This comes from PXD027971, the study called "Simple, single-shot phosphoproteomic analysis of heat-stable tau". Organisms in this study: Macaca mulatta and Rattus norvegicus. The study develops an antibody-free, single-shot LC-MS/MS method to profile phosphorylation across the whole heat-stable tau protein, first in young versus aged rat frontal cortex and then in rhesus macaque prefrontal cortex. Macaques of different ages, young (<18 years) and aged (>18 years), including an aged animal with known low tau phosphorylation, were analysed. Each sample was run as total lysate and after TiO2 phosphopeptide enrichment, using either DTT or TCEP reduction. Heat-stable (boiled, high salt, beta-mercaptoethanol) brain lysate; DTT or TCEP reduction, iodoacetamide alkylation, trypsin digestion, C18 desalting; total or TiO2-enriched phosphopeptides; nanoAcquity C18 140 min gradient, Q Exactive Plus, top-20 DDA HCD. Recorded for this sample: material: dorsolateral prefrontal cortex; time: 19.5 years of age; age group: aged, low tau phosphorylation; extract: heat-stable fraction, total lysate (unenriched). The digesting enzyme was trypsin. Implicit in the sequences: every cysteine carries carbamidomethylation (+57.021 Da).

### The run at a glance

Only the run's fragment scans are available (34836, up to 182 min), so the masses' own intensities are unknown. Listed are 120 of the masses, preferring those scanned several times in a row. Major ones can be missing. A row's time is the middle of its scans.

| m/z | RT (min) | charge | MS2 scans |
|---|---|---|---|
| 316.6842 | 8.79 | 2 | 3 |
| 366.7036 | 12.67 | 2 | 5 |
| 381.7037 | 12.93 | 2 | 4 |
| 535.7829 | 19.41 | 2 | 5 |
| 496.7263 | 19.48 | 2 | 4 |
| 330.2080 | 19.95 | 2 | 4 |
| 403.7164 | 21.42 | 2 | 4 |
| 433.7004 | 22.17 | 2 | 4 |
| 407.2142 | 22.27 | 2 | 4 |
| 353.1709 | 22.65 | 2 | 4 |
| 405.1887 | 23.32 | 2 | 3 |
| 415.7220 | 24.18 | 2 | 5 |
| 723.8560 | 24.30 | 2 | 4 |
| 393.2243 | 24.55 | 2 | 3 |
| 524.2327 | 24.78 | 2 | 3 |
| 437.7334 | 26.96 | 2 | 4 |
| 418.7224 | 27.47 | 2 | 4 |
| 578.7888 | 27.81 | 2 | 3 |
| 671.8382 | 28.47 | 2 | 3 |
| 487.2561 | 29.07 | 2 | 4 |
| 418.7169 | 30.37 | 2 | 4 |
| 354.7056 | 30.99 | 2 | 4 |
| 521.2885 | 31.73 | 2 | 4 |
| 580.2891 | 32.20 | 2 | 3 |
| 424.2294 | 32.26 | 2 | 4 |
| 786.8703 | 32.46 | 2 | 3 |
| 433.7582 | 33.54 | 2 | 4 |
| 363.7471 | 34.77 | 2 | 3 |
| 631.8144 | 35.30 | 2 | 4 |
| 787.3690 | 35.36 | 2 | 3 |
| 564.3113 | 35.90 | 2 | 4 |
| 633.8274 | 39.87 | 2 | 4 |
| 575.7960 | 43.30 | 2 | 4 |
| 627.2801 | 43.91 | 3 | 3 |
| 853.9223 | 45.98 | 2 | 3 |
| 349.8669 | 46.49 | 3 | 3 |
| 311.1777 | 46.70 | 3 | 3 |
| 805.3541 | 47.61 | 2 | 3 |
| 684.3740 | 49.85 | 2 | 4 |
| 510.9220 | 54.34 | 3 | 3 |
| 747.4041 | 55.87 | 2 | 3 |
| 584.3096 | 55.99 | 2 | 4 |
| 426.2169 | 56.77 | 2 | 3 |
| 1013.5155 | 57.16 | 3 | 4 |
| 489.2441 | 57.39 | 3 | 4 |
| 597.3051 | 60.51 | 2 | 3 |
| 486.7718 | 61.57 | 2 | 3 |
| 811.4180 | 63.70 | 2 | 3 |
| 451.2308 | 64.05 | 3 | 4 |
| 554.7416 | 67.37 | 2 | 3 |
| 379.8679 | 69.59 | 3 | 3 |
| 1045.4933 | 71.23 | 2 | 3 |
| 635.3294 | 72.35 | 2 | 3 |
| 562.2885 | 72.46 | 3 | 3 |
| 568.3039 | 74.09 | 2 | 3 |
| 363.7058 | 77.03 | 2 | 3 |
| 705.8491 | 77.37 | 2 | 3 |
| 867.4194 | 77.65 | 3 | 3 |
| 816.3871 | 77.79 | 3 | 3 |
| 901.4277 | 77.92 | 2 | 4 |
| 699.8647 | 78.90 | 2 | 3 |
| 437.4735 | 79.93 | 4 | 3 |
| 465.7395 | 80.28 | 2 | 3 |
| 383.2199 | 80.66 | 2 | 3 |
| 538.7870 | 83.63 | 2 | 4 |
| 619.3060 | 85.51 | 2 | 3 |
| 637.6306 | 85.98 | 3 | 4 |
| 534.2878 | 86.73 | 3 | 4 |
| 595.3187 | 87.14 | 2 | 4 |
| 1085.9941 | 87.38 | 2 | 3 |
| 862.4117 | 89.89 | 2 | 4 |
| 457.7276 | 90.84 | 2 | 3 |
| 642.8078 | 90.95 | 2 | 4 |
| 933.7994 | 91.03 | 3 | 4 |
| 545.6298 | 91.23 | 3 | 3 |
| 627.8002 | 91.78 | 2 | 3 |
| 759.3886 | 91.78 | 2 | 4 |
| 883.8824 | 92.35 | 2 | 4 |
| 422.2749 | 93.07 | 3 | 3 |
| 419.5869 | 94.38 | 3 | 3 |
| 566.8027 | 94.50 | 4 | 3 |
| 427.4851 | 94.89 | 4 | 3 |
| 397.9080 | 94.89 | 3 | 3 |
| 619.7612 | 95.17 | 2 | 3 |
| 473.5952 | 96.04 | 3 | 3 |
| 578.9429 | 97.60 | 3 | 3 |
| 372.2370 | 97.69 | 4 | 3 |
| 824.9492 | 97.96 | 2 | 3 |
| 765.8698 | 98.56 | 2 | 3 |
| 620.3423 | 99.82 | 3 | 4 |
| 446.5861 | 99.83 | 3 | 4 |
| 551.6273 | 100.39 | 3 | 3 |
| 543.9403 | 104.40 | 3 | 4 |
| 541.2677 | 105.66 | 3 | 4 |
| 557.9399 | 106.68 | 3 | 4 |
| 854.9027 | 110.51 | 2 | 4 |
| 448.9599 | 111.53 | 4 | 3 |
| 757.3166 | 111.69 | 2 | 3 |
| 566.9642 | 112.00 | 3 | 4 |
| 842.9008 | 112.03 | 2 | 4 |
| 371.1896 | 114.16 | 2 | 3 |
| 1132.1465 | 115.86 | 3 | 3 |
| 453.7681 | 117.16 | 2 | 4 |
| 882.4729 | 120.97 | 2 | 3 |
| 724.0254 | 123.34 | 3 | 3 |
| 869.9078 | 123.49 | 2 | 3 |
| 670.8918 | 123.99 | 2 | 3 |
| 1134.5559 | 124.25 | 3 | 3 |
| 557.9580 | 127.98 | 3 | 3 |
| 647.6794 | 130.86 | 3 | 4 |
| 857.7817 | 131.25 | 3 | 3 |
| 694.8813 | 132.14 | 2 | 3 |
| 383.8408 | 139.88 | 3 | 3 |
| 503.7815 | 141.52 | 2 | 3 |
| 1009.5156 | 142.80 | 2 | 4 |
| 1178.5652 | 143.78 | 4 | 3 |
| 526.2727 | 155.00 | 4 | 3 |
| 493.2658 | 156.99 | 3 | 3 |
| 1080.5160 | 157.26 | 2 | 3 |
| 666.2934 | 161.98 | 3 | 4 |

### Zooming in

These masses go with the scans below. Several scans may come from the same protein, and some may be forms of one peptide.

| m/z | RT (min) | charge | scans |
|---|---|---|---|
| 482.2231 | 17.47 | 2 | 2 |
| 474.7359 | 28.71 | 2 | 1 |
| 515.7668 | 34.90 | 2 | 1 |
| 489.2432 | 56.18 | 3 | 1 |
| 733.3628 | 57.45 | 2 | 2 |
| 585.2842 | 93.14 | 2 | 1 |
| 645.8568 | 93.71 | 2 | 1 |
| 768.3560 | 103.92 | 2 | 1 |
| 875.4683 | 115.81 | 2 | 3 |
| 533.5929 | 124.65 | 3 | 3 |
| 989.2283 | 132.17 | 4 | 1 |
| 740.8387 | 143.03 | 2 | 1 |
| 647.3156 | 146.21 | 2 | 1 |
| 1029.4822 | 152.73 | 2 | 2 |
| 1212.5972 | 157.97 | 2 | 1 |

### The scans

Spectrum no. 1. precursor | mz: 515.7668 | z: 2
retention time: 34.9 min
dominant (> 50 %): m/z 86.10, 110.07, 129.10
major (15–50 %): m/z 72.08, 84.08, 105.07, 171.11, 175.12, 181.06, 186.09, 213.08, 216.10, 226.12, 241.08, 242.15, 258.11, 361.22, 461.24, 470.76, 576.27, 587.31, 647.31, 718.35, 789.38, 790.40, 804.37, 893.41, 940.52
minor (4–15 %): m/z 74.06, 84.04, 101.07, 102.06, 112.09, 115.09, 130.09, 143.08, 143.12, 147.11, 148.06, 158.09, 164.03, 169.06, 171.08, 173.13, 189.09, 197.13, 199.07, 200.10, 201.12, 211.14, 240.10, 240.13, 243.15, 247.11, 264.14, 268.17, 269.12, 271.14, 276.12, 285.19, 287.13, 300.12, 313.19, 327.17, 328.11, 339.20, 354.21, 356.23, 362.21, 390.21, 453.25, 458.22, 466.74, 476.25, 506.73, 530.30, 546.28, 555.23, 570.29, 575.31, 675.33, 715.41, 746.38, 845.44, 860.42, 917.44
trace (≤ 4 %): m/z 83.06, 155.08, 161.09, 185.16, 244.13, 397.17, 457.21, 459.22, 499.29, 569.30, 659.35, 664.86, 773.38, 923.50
Proposed peptide: LGAAAADAGTGR (confidence 0.99)
Identified fragments: {"175.12": "y1", "390.21": "y4", "461.24": "y5", "576.27": "y6", "647.31": "y7", "718.35": "y8", "789.38": "y9", "860.42": "y10", "917.44": "y11", "459.22": "y11^2", "171.11": "b2", "242.15": "b3", "313.19": "b4", "570.29": "b7", "158.09": "y1-NH3", "143.12": "a2", "285.19": "a4", "200.10": "GAA internal", "216.10": "GTG internal", "258.11": "AAD internal", "271.14": "GAAA internal", "287.13": "AGTG internal", "74.06": "T immonium", "86.10": "L/I immonium", "112.09": "R-NH3 immonium"}

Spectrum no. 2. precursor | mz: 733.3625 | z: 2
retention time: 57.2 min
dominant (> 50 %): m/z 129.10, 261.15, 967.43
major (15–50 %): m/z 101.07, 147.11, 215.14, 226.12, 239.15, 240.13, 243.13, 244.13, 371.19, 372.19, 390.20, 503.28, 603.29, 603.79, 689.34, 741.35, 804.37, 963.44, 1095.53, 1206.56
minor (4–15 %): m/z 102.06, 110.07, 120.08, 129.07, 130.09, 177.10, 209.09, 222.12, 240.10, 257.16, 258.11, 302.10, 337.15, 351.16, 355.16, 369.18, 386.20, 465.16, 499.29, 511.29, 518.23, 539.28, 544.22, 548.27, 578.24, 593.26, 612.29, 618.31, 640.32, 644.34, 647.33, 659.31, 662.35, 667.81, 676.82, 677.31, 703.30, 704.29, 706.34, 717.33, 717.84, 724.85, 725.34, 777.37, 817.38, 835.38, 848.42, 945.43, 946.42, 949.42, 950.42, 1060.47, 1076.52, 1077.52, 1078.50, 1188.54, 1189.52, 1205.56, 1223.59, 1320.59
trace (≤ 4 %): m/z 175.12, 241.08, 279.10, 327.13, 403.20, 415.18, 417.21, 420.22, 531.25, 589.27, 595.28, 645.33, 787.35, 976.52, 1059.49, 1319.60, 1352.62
Proposed peptide: IEQKYDADLENK (confidence 0.99)
Identified fragments: {"147.11": "y1", "261.15": "y2", "390.20": "y3", "503.28": "y4", "618.31": "y5", "689.34": "y6", "804.37": "y7", "967.43": "y8", "1095.53": "y9", "548.27": "y9^2", "1223.59": "y10", "612.29": "y10^2", "1352.62": "y11", "676.82": "y11^2", "243.13": "b2", "371.19": "b3", "499.29": "b4", "662.35": "b5", "777.37": "b6", "963.44": "b8", "1076.52": "b9", "1205.56": "b10", "1319.60": "b11", "129.10": "y1-H2O", "130.09": "y1-NH3", "244.13": "y2-NH3", "372.19": "y3-H2O", "787.35": "y7-NH3", "949.42": "y8-H2O", "1077.52": "y9-H2O", "1078.50": "y9-NH3", "1206.56": "y10-NH3", "603.79": "y10-NH3^2", "667.81": "y11-H2O^2", "644.34": "b5-H2O", "645.33": "b5-NH3", "945.43": "b8-H2O", "1059.49": "b9-NH3", "1188.54": "b10-NH3", "215.14": "a2", "724.85": "p-NH3^2", "240.10": "EQ-H2O internal", "257.16": "QK internal", "258.11": "EQ internal", "279.10": "YD internal", "302.10": "DAD internal", "386.20": "EQK internal", "415.18": "DADL internal", "420.22": "QKY internal", "465.16": "YDAD internal", "101.07": "Q immonium", "102.06": "E immonium", "1320.59": "b11 isotope"}

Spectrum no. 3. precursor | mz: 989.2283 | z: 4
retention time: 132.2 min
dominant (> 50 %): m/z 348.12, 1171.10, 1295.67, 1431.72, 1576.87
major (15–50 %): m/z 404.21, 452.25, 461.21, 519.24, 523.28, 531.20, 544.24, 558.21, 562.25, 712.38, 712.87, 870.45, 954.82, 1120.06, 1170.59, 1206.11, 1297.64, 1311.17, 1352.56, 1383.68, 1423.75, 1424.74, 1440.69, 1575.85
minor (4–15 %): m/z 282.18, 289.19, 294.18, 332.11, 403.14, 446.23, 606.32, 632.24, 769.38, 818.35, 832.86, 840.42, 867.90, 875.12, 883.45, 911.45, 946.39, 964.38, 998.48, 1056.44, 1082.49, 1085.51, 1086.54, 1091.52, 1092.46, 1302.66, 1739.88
Proposed peptide: SEMLTSEDAQPGSPLATGTDQVSLDKPLSSAAHLDDAAK (confidence 0.99)
Identified fragments: {"289.19": "y3", "404.21": "y4", "519.24": "y5", "769.38": "y7", "840.42": "y8", "911.45": "y9", "998.48": "y10", "1085.51": "y11", "1295.67": "y13", "1423.75": "y14", "712.38": "y14^2", "1120.06": "y22^2", "1170.59": "y23^2", "1206.11": "y24^2", "1311.17": "y26^2", "1431.72": "y29^2", "954.82": "y29^3", "348.12": "b3", "461.21": "b4", "562.25": "b5", "964.38": "b9", "1092.46": "b10", "1302.66": "y26-NH3^2", "544.24": "b5-H2O", "946.39": "b9-H2O", "282.18": "PLA internal", "332.11": "SED internal", "403.14": "SEDA internal", "452.25": "PGSPL internal", "523.28": "PGSPLA internal"}

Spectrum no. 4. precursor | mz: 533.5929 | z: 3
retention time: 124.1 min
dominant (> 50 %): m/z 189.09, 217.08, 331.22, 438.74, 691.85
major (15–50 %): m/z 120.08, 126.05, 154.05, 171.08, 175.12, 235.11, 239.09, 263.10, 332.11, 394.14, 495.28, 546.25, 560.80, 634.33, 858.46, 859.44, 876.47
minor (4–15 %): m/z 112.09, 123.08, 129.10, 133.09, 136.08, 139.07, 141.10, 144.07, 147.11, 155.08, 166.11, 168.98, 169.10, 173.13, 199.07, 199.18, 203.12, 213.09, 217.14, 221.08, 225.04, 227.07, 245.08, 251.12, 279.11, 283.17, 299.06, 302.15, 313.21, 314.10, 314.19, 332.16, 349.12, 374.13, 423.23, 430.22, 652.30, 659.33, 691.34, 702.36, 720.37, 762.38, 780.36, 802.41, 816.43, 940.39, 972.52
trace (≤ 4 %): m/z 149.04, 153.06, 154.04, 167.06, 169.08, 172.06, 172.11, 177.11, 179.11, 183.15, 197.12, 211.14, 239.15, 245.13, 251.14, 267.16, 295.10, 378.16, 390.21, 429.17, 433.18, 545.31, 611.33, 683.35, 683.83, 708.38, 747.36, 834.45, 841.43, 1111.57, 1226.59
Proposed peptide: SEDFMLPAYVDRR (confidence 0.99)
Identified fragments: {"175.12": "y1", "331.22": "y2", "166.11": "y2^2", "545.31": "y4", "708.38": "y5", "390.21": "y6^2", "876.47": "y7", "438.74": "y7^2", "495.28": "y8^2", "560.80": "y9^2", "634.33": "y10^2", "691.85": "y11^2", "217.08": "b2", "332.11": "b3", "313.21": "y2-H2O", "314.19": "y2-NH3", "762.38": "y6-NH3", "858.46": "y7-H2O", "859.44": "y7-NH3", "430.22": "y7-NH3^2", "972.52": "y8-NH3", "747.36": "y12-H2O^2", "199.07": "b2-H2O", "314.10": "b3-H2O", "189.09": "a2", "141.10": "PA-CO internal", "169.10": "PA internal", "183.15": "LP-CO internal", "211.14": "LP internal", "217.14": "ML-CO internal", "227.07": "ED-H2O internal", "235.11": "AY internal", "245.08": "ED internal", "245.13": "ML internal", "251.12": "FM-CO internal", "263.10": "DF internal", "279.11": "FM internal", "332.16": "PAY internal", "378.16": "YVD internal", "394.14": "DFM internal", "546.25": "PAYVD internal", "702.36": "PAYVDR internal", "112.09": "R-NH3 immonium", "120.08": "F immonium", "136.08": "Y immonium"}

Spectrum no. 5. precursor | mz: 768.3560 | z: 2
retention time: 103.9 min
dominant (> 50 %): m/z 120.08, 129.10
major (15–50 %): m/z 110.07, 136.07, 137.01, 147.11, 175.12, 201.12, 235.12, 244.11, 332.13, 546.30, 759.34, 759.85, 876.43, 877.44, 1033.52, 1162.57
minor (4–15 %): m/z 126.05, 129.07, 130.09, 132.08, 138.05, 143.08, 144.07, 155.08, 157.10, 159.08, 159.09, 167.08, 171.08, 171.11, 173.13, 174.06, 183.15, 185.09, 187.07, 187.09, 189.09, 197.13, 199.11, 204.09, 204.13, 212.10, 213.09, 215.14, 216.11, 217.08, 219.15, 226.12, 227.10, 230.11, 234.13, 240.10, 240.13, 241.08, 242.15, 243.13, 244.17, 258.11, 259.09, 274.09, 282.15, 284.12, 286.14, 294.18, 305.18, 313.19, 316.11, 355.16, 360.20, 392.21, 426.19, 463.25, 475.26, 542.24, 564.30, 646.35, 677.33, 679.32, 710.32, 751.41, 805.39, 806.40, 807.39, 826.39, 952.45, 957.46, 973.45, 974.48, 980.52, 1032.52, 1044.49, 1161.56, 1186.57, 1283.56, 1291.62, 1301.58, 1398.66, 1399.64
Proposed peptide: HPDAAAFFDTASTGK (confidence 0.90)
Identified fragments: {"147.11": "y1", "204.13": "y2", "305.18": "y3", "392.21": "y4", "463.25": "y5", "564.30": "y6", "679.32": "y7", "826.39": "y8", "973.45": "y9", "1044.49": "y10", "1186.57": "y12", "1398.66": "y14", "235.12": "b2", "710.32": "b7", "129.10": "y1-H2O", "130.09": "y1-NH3", "332.13": "b3-H2O", "759.85": "p-NH3^2", "258.11": "DAA internal", "284.12": "PDA internal", "355.16": "PDAA internal", "426.19": "PDAAA internal", "110.07": "H immonium", "120.08": "F immonium"}

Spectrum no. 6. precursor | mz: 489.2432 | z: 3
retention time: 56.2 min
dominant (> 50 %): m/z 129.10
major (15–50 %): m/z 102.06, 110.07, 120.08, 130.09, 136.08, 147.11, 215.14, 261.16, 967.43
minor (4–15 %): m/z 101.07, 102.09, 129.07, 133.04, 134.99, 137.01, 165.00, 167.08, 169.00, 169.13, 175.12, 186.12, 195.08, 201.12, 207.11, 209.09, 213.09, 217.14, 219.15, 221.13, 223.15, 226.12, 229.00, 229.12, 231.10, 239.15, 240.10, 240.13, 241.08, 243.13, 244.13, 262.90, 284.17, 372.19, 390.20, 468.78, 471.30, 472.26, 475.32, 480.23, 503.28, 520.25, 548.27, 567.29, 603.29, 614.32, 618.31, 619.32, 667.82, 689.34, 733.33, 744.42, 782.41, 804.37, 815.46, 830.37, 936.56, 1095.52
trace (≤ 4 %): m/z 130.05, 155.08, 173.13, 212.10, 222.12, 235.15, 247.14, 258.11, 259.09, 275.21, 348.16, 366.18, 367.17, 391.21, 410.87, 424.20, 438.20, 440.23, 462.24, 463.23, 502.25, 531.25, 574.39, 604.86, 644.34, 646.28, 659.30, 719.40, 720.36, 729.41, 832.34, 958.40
The same neutral mass as scan 2, in a different charge state. Shared peaks include that scan's y3, y4, y5, y6, y7, y8, y9 and y9^2.
Proposed peptide: IEQKYDADLENK (confidence 0.99)
Identified fragments: {"147.11": "y1", "261.16": "y2", "390.20": "y3", "503.28": "y4", "618.31": "y5", "689.34": "y6", "804.37": "y7", "967.43": "y8", "1095.52": "y9", "548.27": "y9^2", "243.13": "b2", "603.29": "b10^2", "129.10": "y1-H2O", "130.09": "y1-NH3", "244.13": "y2-NH3", "372.19": "y3-H2O", "667.82": "y11-H2O^2", "644.34": "b5-H2O", "215.14": "a2", "101.07": "Q immonium", "102.06": "E immonium", "136.08": "Y immonium"}

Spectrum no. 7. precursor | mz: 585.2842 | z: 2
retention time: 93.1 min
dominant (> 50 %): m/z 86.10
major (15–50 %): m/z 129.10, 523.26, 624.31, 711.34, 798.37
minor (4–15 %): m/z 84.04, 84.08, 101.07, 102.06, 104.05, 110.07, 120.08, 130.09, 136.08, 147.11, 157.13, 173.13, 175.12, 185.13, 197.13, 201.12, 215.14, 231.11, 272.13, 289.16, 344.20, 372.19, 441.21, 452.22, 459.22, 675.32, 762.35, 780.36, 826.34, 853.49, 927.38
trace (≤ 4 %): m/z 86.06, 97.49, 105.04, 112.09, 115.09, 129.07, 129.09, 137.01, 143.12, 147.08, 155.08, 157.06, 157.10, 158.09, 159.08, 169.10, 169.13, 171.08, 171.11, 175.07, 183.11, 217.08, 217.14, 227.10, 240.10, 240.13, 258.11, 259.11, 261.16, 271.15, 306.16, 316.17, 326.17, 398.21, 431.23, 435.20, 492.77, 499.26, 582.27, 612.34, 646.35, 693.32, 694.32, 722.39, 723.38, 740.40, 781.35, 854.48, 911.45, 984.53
Proposed peptide: [Gln->pyro-Glu]-QFISSTAYNR (confidence 0.99)
Identified fragments: {"175.12": "y1", "289.16": "y2", "452.22": "y3", "523.26": "y4", "624.31": "y5", "711.34": "y6", "798.37": "y7", "911.45": "y8", "259.11": "b2", "372.19": "b3", "459.22": "b4", "158.09": "y1-NH3", "272.13": "y2-NH3", "435.20": "y3-NH3", "780.36": "y7-H2O", "781.35": "y7-NH3", "441.21": "b4-H2O", "84.04": "a1", "231.11": "a2", "344.20": "a3", "431.23": "a4", "147.08": "SS-CO internal", "157.06": "SS-H2O internal", "173.13": "IS-CO internal", "175.07": "SS internal", "183.11": "IS-H2O internal", "201.12": "IS internal", "86.10": "L/I immonium", "101.07": "Q immonium", "112.09": "R-NH3 immonium", "120.08": "F immonium", "136.08": "Y immonium"}

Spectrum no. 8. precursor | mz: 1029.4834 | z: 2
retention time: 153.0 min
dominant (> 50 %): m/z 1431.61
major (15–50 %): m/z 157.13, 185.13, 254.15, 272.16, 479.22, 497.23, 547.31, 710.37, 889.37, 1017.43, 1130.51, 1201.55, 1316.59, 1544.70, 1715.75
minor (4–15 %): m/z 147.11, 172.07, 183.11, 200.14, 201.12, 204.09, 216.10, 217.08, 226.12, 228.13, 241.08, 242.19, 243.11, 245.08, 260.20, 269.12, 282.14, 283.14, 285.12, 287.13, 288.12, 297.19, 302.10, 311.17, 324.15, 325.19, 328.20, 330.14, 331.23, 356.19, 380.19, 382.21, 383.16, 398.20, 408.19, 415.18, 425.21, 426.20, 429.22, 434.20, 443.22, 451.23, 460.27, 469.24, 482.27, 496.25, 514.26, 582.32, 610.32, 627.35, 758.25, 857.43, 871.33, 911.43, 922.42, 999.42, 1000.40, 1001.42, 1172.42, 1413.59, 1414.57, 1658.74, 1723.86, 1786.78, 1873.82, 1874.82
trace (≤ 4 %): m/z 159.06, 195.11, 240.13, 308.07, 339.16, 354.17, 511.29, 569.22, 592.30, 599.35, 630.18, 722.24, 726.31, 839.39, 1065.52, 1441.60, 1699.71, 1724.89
Proposed peptide: unidentified

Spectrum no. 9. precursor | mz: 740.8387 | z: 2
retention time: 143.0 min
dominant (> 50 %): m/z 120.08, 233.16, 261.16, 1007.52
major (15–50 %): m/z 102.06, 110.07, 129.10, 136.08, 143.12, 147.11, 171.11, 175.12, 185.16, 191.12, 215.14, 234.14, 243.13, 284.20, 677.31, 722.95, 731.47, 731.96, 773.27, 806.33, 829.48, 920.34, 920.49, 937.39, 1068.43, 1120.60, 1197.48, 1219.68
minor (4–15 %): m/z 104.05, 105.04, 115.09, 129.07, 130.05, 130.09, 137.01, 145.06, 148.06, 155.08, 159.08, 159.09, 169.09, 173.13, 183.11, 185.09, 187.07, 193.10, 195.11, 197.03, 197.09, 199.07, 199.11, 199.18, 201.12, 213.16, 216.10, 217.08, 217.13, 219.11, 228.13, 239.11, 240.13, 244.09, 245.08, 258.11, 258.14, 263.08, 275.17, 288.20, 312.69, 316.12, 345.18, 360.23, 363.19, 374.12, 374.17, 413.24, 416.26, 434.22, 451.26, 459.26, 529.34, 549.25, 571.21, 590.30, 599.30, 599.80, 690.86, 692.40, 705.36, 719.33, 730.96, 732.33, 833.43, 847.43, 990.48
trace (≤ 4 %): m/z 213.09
Proposed peptide: GLLEMMEQDAESK (confidence 0.99)
Identified fragments: {"147.11": "y1", "234.14": "y2", "363.19": "y3", "434.22": "y4", "549.25": "y5", "677.31": "y6", "937.39": "y8", "1068.43": "y9", "1197.48": "y10", "171.11": "b2", "284.20": "b3", "413.24": "b4", "129.10": "y1-H2O", "130.09": "y1-NH3", "345.18": "y3-H2O", "143.12": "a2", "374.17": "LEM internal", "102.06": "E immonium", "104.05": "M immonium"}

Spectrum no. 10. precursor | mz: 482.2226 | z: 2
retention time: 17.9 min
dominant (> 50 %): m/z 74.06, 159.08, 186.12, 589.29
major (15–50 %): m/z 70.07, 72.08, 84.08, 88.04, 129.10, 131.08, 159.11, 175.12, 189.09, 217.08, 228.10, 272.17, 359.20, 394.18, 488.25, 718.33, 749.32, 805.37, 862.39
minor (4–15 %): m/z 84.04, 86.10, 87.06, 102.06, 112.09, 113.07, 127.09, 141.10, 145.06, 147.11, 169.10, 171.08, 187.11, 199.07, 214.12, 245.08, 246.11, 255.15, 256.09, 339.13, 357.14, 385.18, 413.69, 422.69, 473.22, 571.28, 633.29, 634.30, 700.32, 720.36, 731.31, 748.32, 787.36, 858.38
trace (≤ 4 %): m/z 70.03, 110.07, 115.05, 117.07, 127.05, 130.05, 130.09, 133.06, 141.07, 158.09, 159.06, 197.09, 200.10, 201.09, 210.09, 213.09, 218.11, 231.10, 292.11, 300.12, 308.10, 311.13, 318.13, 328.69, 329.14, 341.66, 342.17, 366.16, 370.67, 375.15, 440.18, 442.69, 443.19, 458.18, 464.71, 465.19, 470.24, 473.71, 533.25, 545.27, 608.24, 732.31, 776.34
Proposed peptide: TGSETESPR (confidence 0.99)
Identified fragments: {"175.12": "y1", "272.17": "y2", "359.20": "y3", "488.25": "y4", "589.29": "y5", "718.33": "y6", "805.37": "y7", "862.39": "y8", "159.08": "b2", "246.11": "b3", "375.15": "b4", "158.09": "y1-NH3", "255.15": "y2-NH3", "342.17": "y3-NH3", "470.24": "y4-H2O", "571.28": "y5-H2O", "700.32": "y6-H2O", "787.36": "y7-H2O", "394.18": "y7-H2O^2", "422.69": "y8-H2O^2", "141.07": "b2-H2O", "228.10": "b3-H2O", "357.14": "b4-H2O", "458.18": "b5-H2O", "74.06": "a1", "131.08": "a2", "218.11": "a3", "473.22": "p-H2O^2", "473.71": "p-NH3^2", "117.07": "GS-CO internal", "127.05": "GS-H2O internal", "145.06": "GS internal", "189.09": "SE-CO internal", "199.07": "SE-H2O internal", "213.09": "ET-H2O internal", "217.08": "SE internal", "231.10": "ET internal", "300.12": "SET-H2O internal", "318.13": "SET internal", "70.07": "P immonium", "84.04": "E-H2O immonium", "102.06": "E immonium", "112.09": "R-NH3 immonium"}

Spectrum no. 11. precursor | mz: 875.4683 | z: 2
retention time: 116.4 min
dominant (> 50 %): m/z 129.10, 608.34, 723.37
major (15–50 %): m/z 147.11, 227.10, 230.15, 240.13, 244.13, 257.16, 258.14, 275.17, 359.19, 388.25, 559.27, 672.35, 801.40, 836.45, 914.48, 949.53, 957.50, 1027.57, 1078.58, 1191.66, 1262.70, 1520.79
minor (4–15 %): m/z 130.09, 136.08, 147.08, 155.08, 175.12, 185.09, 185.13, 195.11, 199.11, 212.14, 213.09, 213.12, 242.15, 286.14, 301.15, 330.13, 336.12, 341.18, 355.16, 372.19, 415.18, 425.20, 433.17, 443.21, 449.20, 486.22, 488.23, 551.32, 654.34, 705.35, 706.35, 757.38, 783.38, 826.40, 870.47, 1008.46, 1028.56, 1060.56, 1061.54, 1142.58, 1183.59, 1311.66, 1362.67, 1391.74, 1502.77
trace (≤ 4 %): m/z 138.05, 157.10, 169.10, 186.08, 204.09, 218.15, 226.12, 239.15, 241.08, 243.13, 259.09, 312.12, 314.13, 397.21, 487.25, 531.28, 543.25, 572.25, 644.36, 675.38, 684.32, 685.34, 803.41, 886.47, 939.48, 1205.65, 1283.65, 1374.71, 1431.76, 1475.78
Proposed peptide: unknown

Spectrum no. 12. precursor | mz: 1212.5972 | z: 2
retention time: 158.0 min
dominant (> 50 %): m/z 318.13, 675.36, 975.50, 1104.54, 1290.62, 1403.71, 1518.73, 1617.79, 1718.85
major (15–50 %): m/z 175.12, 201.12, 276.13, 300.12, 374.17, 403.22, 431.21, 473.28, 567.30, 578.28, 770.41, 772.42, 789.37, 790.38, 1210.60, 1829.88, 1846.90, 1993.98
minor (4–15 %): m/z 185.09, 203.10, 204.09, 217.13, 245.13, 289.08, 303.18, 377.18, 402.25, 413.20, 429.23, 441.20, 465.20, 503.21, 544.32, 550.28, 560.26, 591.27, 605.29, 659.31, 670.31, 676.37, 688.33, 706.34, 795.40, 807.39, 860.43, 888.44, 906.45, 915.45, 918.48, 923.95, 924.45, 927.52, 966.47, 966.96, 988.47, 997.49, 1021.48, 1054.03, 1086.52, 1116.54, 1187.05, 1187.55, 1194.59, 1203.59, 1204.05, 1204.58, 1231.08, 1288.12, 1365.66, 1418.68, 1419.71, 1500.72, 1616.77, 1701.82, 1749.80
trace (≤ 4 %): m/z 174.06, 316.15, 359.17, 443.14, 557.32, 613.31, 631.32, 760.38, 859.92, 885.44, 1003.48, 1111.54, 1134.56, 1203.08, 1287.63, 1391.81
Proposed peptide: TTDIFQTVDLWEGKDMAAVQR (confidence 0.99)
Identified fragments: {"175.12": "y1", "303.18": "y2", "402.25": "y3", "473.28": "y4", "544.32": "y5", "675.36": "y6", "790.38": "y7", "918.48": "y8", "975.50": "y9", "1104.54": "y10", "1290.62": "y11", "1403.71": "y12", "1518.73": "y13", "1617.79": "y14", "1718.85": "y15", "859.92": "y15^2", "1846.90": "y16", "923.95": "y16^2", "1993.98": "y17", "997.49": "y17^2", "1054.03": "y18^2", "1111.54": "y19^2", "203.10": "b2", "318.13": "b3", "431.21": "b4", "578.28": "b5", "706.34": "b6", "807.39": "b7", "906.45": "b8", "1021.48": "b9", "1134.56": "b10", "1749.80": "b15", "1086.52": "y10-H2O", "1500.72": "y13-H2O", "1701.82": "y15-NH3", "1829.88": "y16-NH3", "915.45": "y16-NH3^2", "988.47": "y17-H2O^2", "185.09": "b2-H2O", "300.12": "b3-H2O", "413.20": "b4-H2O", "560.26": "b5-H2O", "688.33": "b6-H2O", "789.37": "b7-H2O", "888.44": "b8-H2O", "1003.48": "b9-H2O", "1116.54": "b10-H2O", "1616.77": "b14-H2O", "403.22": "a4", "550.28": "a5", "1203.59": "p-H2O^2", "201.12": "TV internal", "276.13": "FQ internal", "316.15": "TVD internal", "359.17": "FQT-H2O internal", "377.18": "FQT internal", "429.23": "TVDL internal", "860.43": "y15^2 isotope", "924.45": "y16^2 isotope"}

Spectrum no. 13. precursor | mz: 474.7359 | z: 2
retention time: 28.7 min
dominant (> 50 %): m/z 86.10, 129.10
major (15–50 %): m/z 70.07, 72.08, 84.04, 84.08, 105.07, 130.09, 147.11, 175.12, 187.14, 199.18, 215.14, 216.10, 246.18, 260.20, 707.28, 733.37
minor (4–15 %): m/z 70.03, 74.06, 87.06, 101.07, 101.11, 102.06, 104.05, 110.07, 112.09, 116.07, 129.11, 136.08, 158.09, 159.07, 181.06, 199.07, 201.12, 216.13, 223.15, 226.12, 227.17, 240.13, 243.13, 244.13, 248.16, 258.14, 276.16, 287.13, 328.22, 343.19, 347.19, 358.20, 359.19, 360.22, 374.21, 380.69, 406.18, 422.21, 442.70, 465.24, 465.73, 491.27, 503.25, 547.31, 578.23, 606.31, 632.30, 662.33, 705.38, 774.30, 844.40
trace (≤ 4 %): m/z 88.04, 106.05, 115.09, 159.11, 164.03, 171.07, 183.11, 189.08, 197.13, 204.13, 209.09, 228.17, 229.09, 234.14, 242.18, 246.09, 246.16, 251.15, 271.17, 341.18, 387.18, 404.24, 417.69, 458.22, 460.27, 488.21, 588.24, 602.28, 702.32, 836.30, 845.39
Proposed peptide: SQADSIAEK (confidence 0.99)
Identified fragments: {"147.11": "y1", "276.16": "y2", "347.19": "y3", "460.27": "y4", "547.31": "y5", "662.33": "y6", "733.37": "y7", "216.10": "b2", "287.13": "b3", "602.28": "b6", "129.10": "y1-H2O", "130.09": "y1-NH3", "258.14": "y2-H2O", "844.40": "y8-NH3", "422.21": "y8-H2O^2", "199.07": "b2-NH3", "465.73": "p-H2O^2", "84.04": "E-H2O immonium", "84.08": "K-NH3 immonium", "86.10": "L/I immonium", "88.04": "D immonium", "101.07": "Q immonium", "101.11": "K immonium", "102.06": "E immonium"}

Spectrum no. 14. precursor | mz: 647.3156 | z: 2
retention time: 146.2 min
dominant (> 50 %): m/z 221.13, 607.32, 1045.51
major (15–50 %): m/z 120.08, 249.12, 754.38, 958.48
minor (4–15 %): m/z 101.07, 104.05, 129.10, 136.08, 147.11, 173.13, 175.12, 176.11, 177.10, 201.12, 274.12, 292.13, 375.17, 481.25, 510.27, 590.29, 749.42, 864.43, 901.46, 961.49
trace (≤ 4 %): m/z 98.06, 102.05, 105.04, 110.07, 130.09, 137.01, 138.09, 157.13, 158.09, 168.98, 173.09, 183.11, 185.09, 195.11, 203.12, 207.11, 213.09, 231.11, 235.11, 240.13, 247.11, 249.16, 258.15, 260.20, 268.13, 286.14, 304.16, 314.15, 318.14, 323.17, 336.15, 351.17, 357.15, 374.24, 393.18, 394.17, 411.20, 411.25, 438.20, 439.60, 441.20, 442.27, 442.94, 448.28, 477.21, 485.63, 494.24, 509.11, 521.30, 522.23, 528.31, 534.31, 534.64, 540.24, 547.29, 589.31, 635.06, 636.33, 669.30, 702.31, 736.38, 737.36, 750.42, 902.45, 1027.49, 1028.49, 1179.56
Proposed peptide: TFSGFFPSTFR (confidence 0.99)
Identified fragments: {"175.12": "y1", "510.27": "y4", "607.32": "y5", "304.16": "y5^2", "754.38": "y6", "901.46": "y7", "958.48": "y8", "1045.51": "y9", "249.12": "b2", "336.15": "b3", "393.18": "b4", "540.24": "b5", "158.09": "y1-NH3", "589.31": "y5-H2O", "590.29": "y5-NH3", "736.38": "y6-H2O", "737.36": "y6-NH3", "1027.49": "y9-H2O", "1028.49": "y9-NH3", "231.11": "b2-H2O", "318.14": "b3-H2O", "375.17": "b4-H2O", "522.23": "b5-H2O", "669.30": "b6-H2O", "221.13": "a2", "185.09": "PS internal", "207.11": "FS-CO internal", "235.11": "FS internal", "268.13": "PST-H2O internal", "274.12": "FSG-H2O internal", "286.14": "PST internal", "292.13": "FSG internal", "120.08": "F immonium"}

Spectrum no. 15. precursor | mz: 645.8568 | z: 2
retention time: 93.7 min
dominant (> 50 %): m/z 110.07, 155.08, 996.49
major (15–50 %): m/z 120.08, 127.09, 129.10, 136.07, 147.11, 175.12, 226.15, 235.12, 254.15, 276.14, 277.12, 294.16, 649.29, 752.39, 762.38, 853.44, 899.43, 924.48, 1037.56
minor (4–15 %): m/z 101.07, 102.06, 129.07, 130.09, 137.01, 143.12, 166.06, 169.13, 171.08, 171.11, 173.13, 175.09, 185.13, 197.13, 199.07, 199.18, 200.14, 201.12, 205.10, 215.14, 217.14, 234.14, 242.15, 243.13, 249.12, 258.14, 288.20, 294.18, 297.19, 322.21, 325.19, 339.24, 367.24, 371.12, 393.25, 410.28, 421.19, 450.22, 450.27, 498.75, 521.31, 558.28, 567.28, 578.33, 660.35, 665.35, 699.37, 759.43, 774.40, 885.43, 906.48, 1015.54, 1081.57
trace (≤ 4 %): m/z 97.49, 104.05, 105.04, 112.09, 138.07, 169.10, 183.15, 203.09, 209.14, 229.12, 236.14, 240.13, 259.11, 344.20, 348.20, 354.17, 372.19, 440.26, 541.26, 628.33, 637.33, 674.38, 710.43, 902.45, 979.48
Proposed peptide: GPVLATSSGAGVFK (confidence 0.99)
Identified fragments: {"147.11": "y1", "294.18": "y2", "393.25": "y3", "450.27": "y4", "521.31": "y5", "578.33": "y6", "665.35": "y7", "752.39": "y8", "853.44": "y9", "924.48": "y10", "1037.56": "y11", "155.08": "b2", "254.15": "b3", "367.24": "b4", "129.10": "y1-H2O", "130.09": "y1-NH3", "906.48": "y10-H2O", "236.14": "b3-H2O", "127.09": "a2", "226.15": "a3", "339.24": "a4", "120.08": "F immonium"}
Probably co-isolated: GVHPHIVEMDR, 2+, precursor 645.33. Ions: y1 175.12, b3 294.16, y3 421.19, y6 762.38, y7 899.43, y8 996.49

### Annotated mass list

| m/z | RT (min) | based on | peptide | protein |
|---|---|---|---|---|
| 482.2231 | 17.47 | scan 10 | TGSETESPR | FGA |
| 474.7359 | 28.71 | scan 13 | SQADSIAEK | PPP1R12B |
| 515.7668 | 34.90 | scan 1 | LGAAAADAGTGR | WNK1 |
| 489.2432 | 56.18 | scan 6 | IEQKYDADLENK | Transgelin (A0A8J8Y7B5) |
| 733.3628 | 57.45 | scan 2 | IEQKYDADLENK | Transgelin (A0A8J8Y7B5) |
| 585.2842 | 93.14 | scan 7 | [Gln->pyro-Glu]-QFISSTAYNR | FGA |
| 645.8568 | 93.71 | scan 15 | GPVLATSSGAGVFK | WNK1 |
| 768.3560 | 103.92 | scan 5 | HPDAAAFFDTASTGK | FGA |
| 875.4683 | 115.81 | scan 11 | unknown | - |
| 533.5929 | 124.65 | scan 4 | SEDFMLPAYVDRR | COX4I1 |
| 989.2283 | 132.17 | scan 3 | SEMLTSEDAQPGSPLATGTDQVSLDKPLSSAAHLDDAAK | PHACTR3 |
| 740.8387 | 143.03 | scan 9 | GLLEMMEQDAESK | PHACTR3 |
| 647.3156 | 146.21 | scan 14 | TFSGFFPSTFR | a variant or close relative of FGA |
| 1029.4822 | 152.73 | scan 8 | unknown | - |
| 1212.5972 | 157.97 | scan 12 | TTDIFQTVDLWEGKDMAAVQR | Transgelin (A0A8J8Y7B5) |

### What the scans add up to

- Scans 1 and 15: 2 peptides of non-specific serine/threonine protein kinase (WNK1, F7A652). These scans cover residues 39-50 and 2258-2271 of its 2844 residues.
- Scans 2, 6 and 12: 2 peptides of Transgelin (EGK_11281, A0A8J8Y7B5). These scans cover residues 18-29 and 107-127 of its 199 residues.
- Scans 3 and 9: 2 peptides of Phosphatase and actin regulator (PHACTR3, F7GM42). These scans cover residues 112-124 and 144-182 of its 559 residues.
- Scans 5, 7, 10 and 14: 4 peptides of Fibrinogen alpha chain (FGA, F6UZ60) or of its close relatives.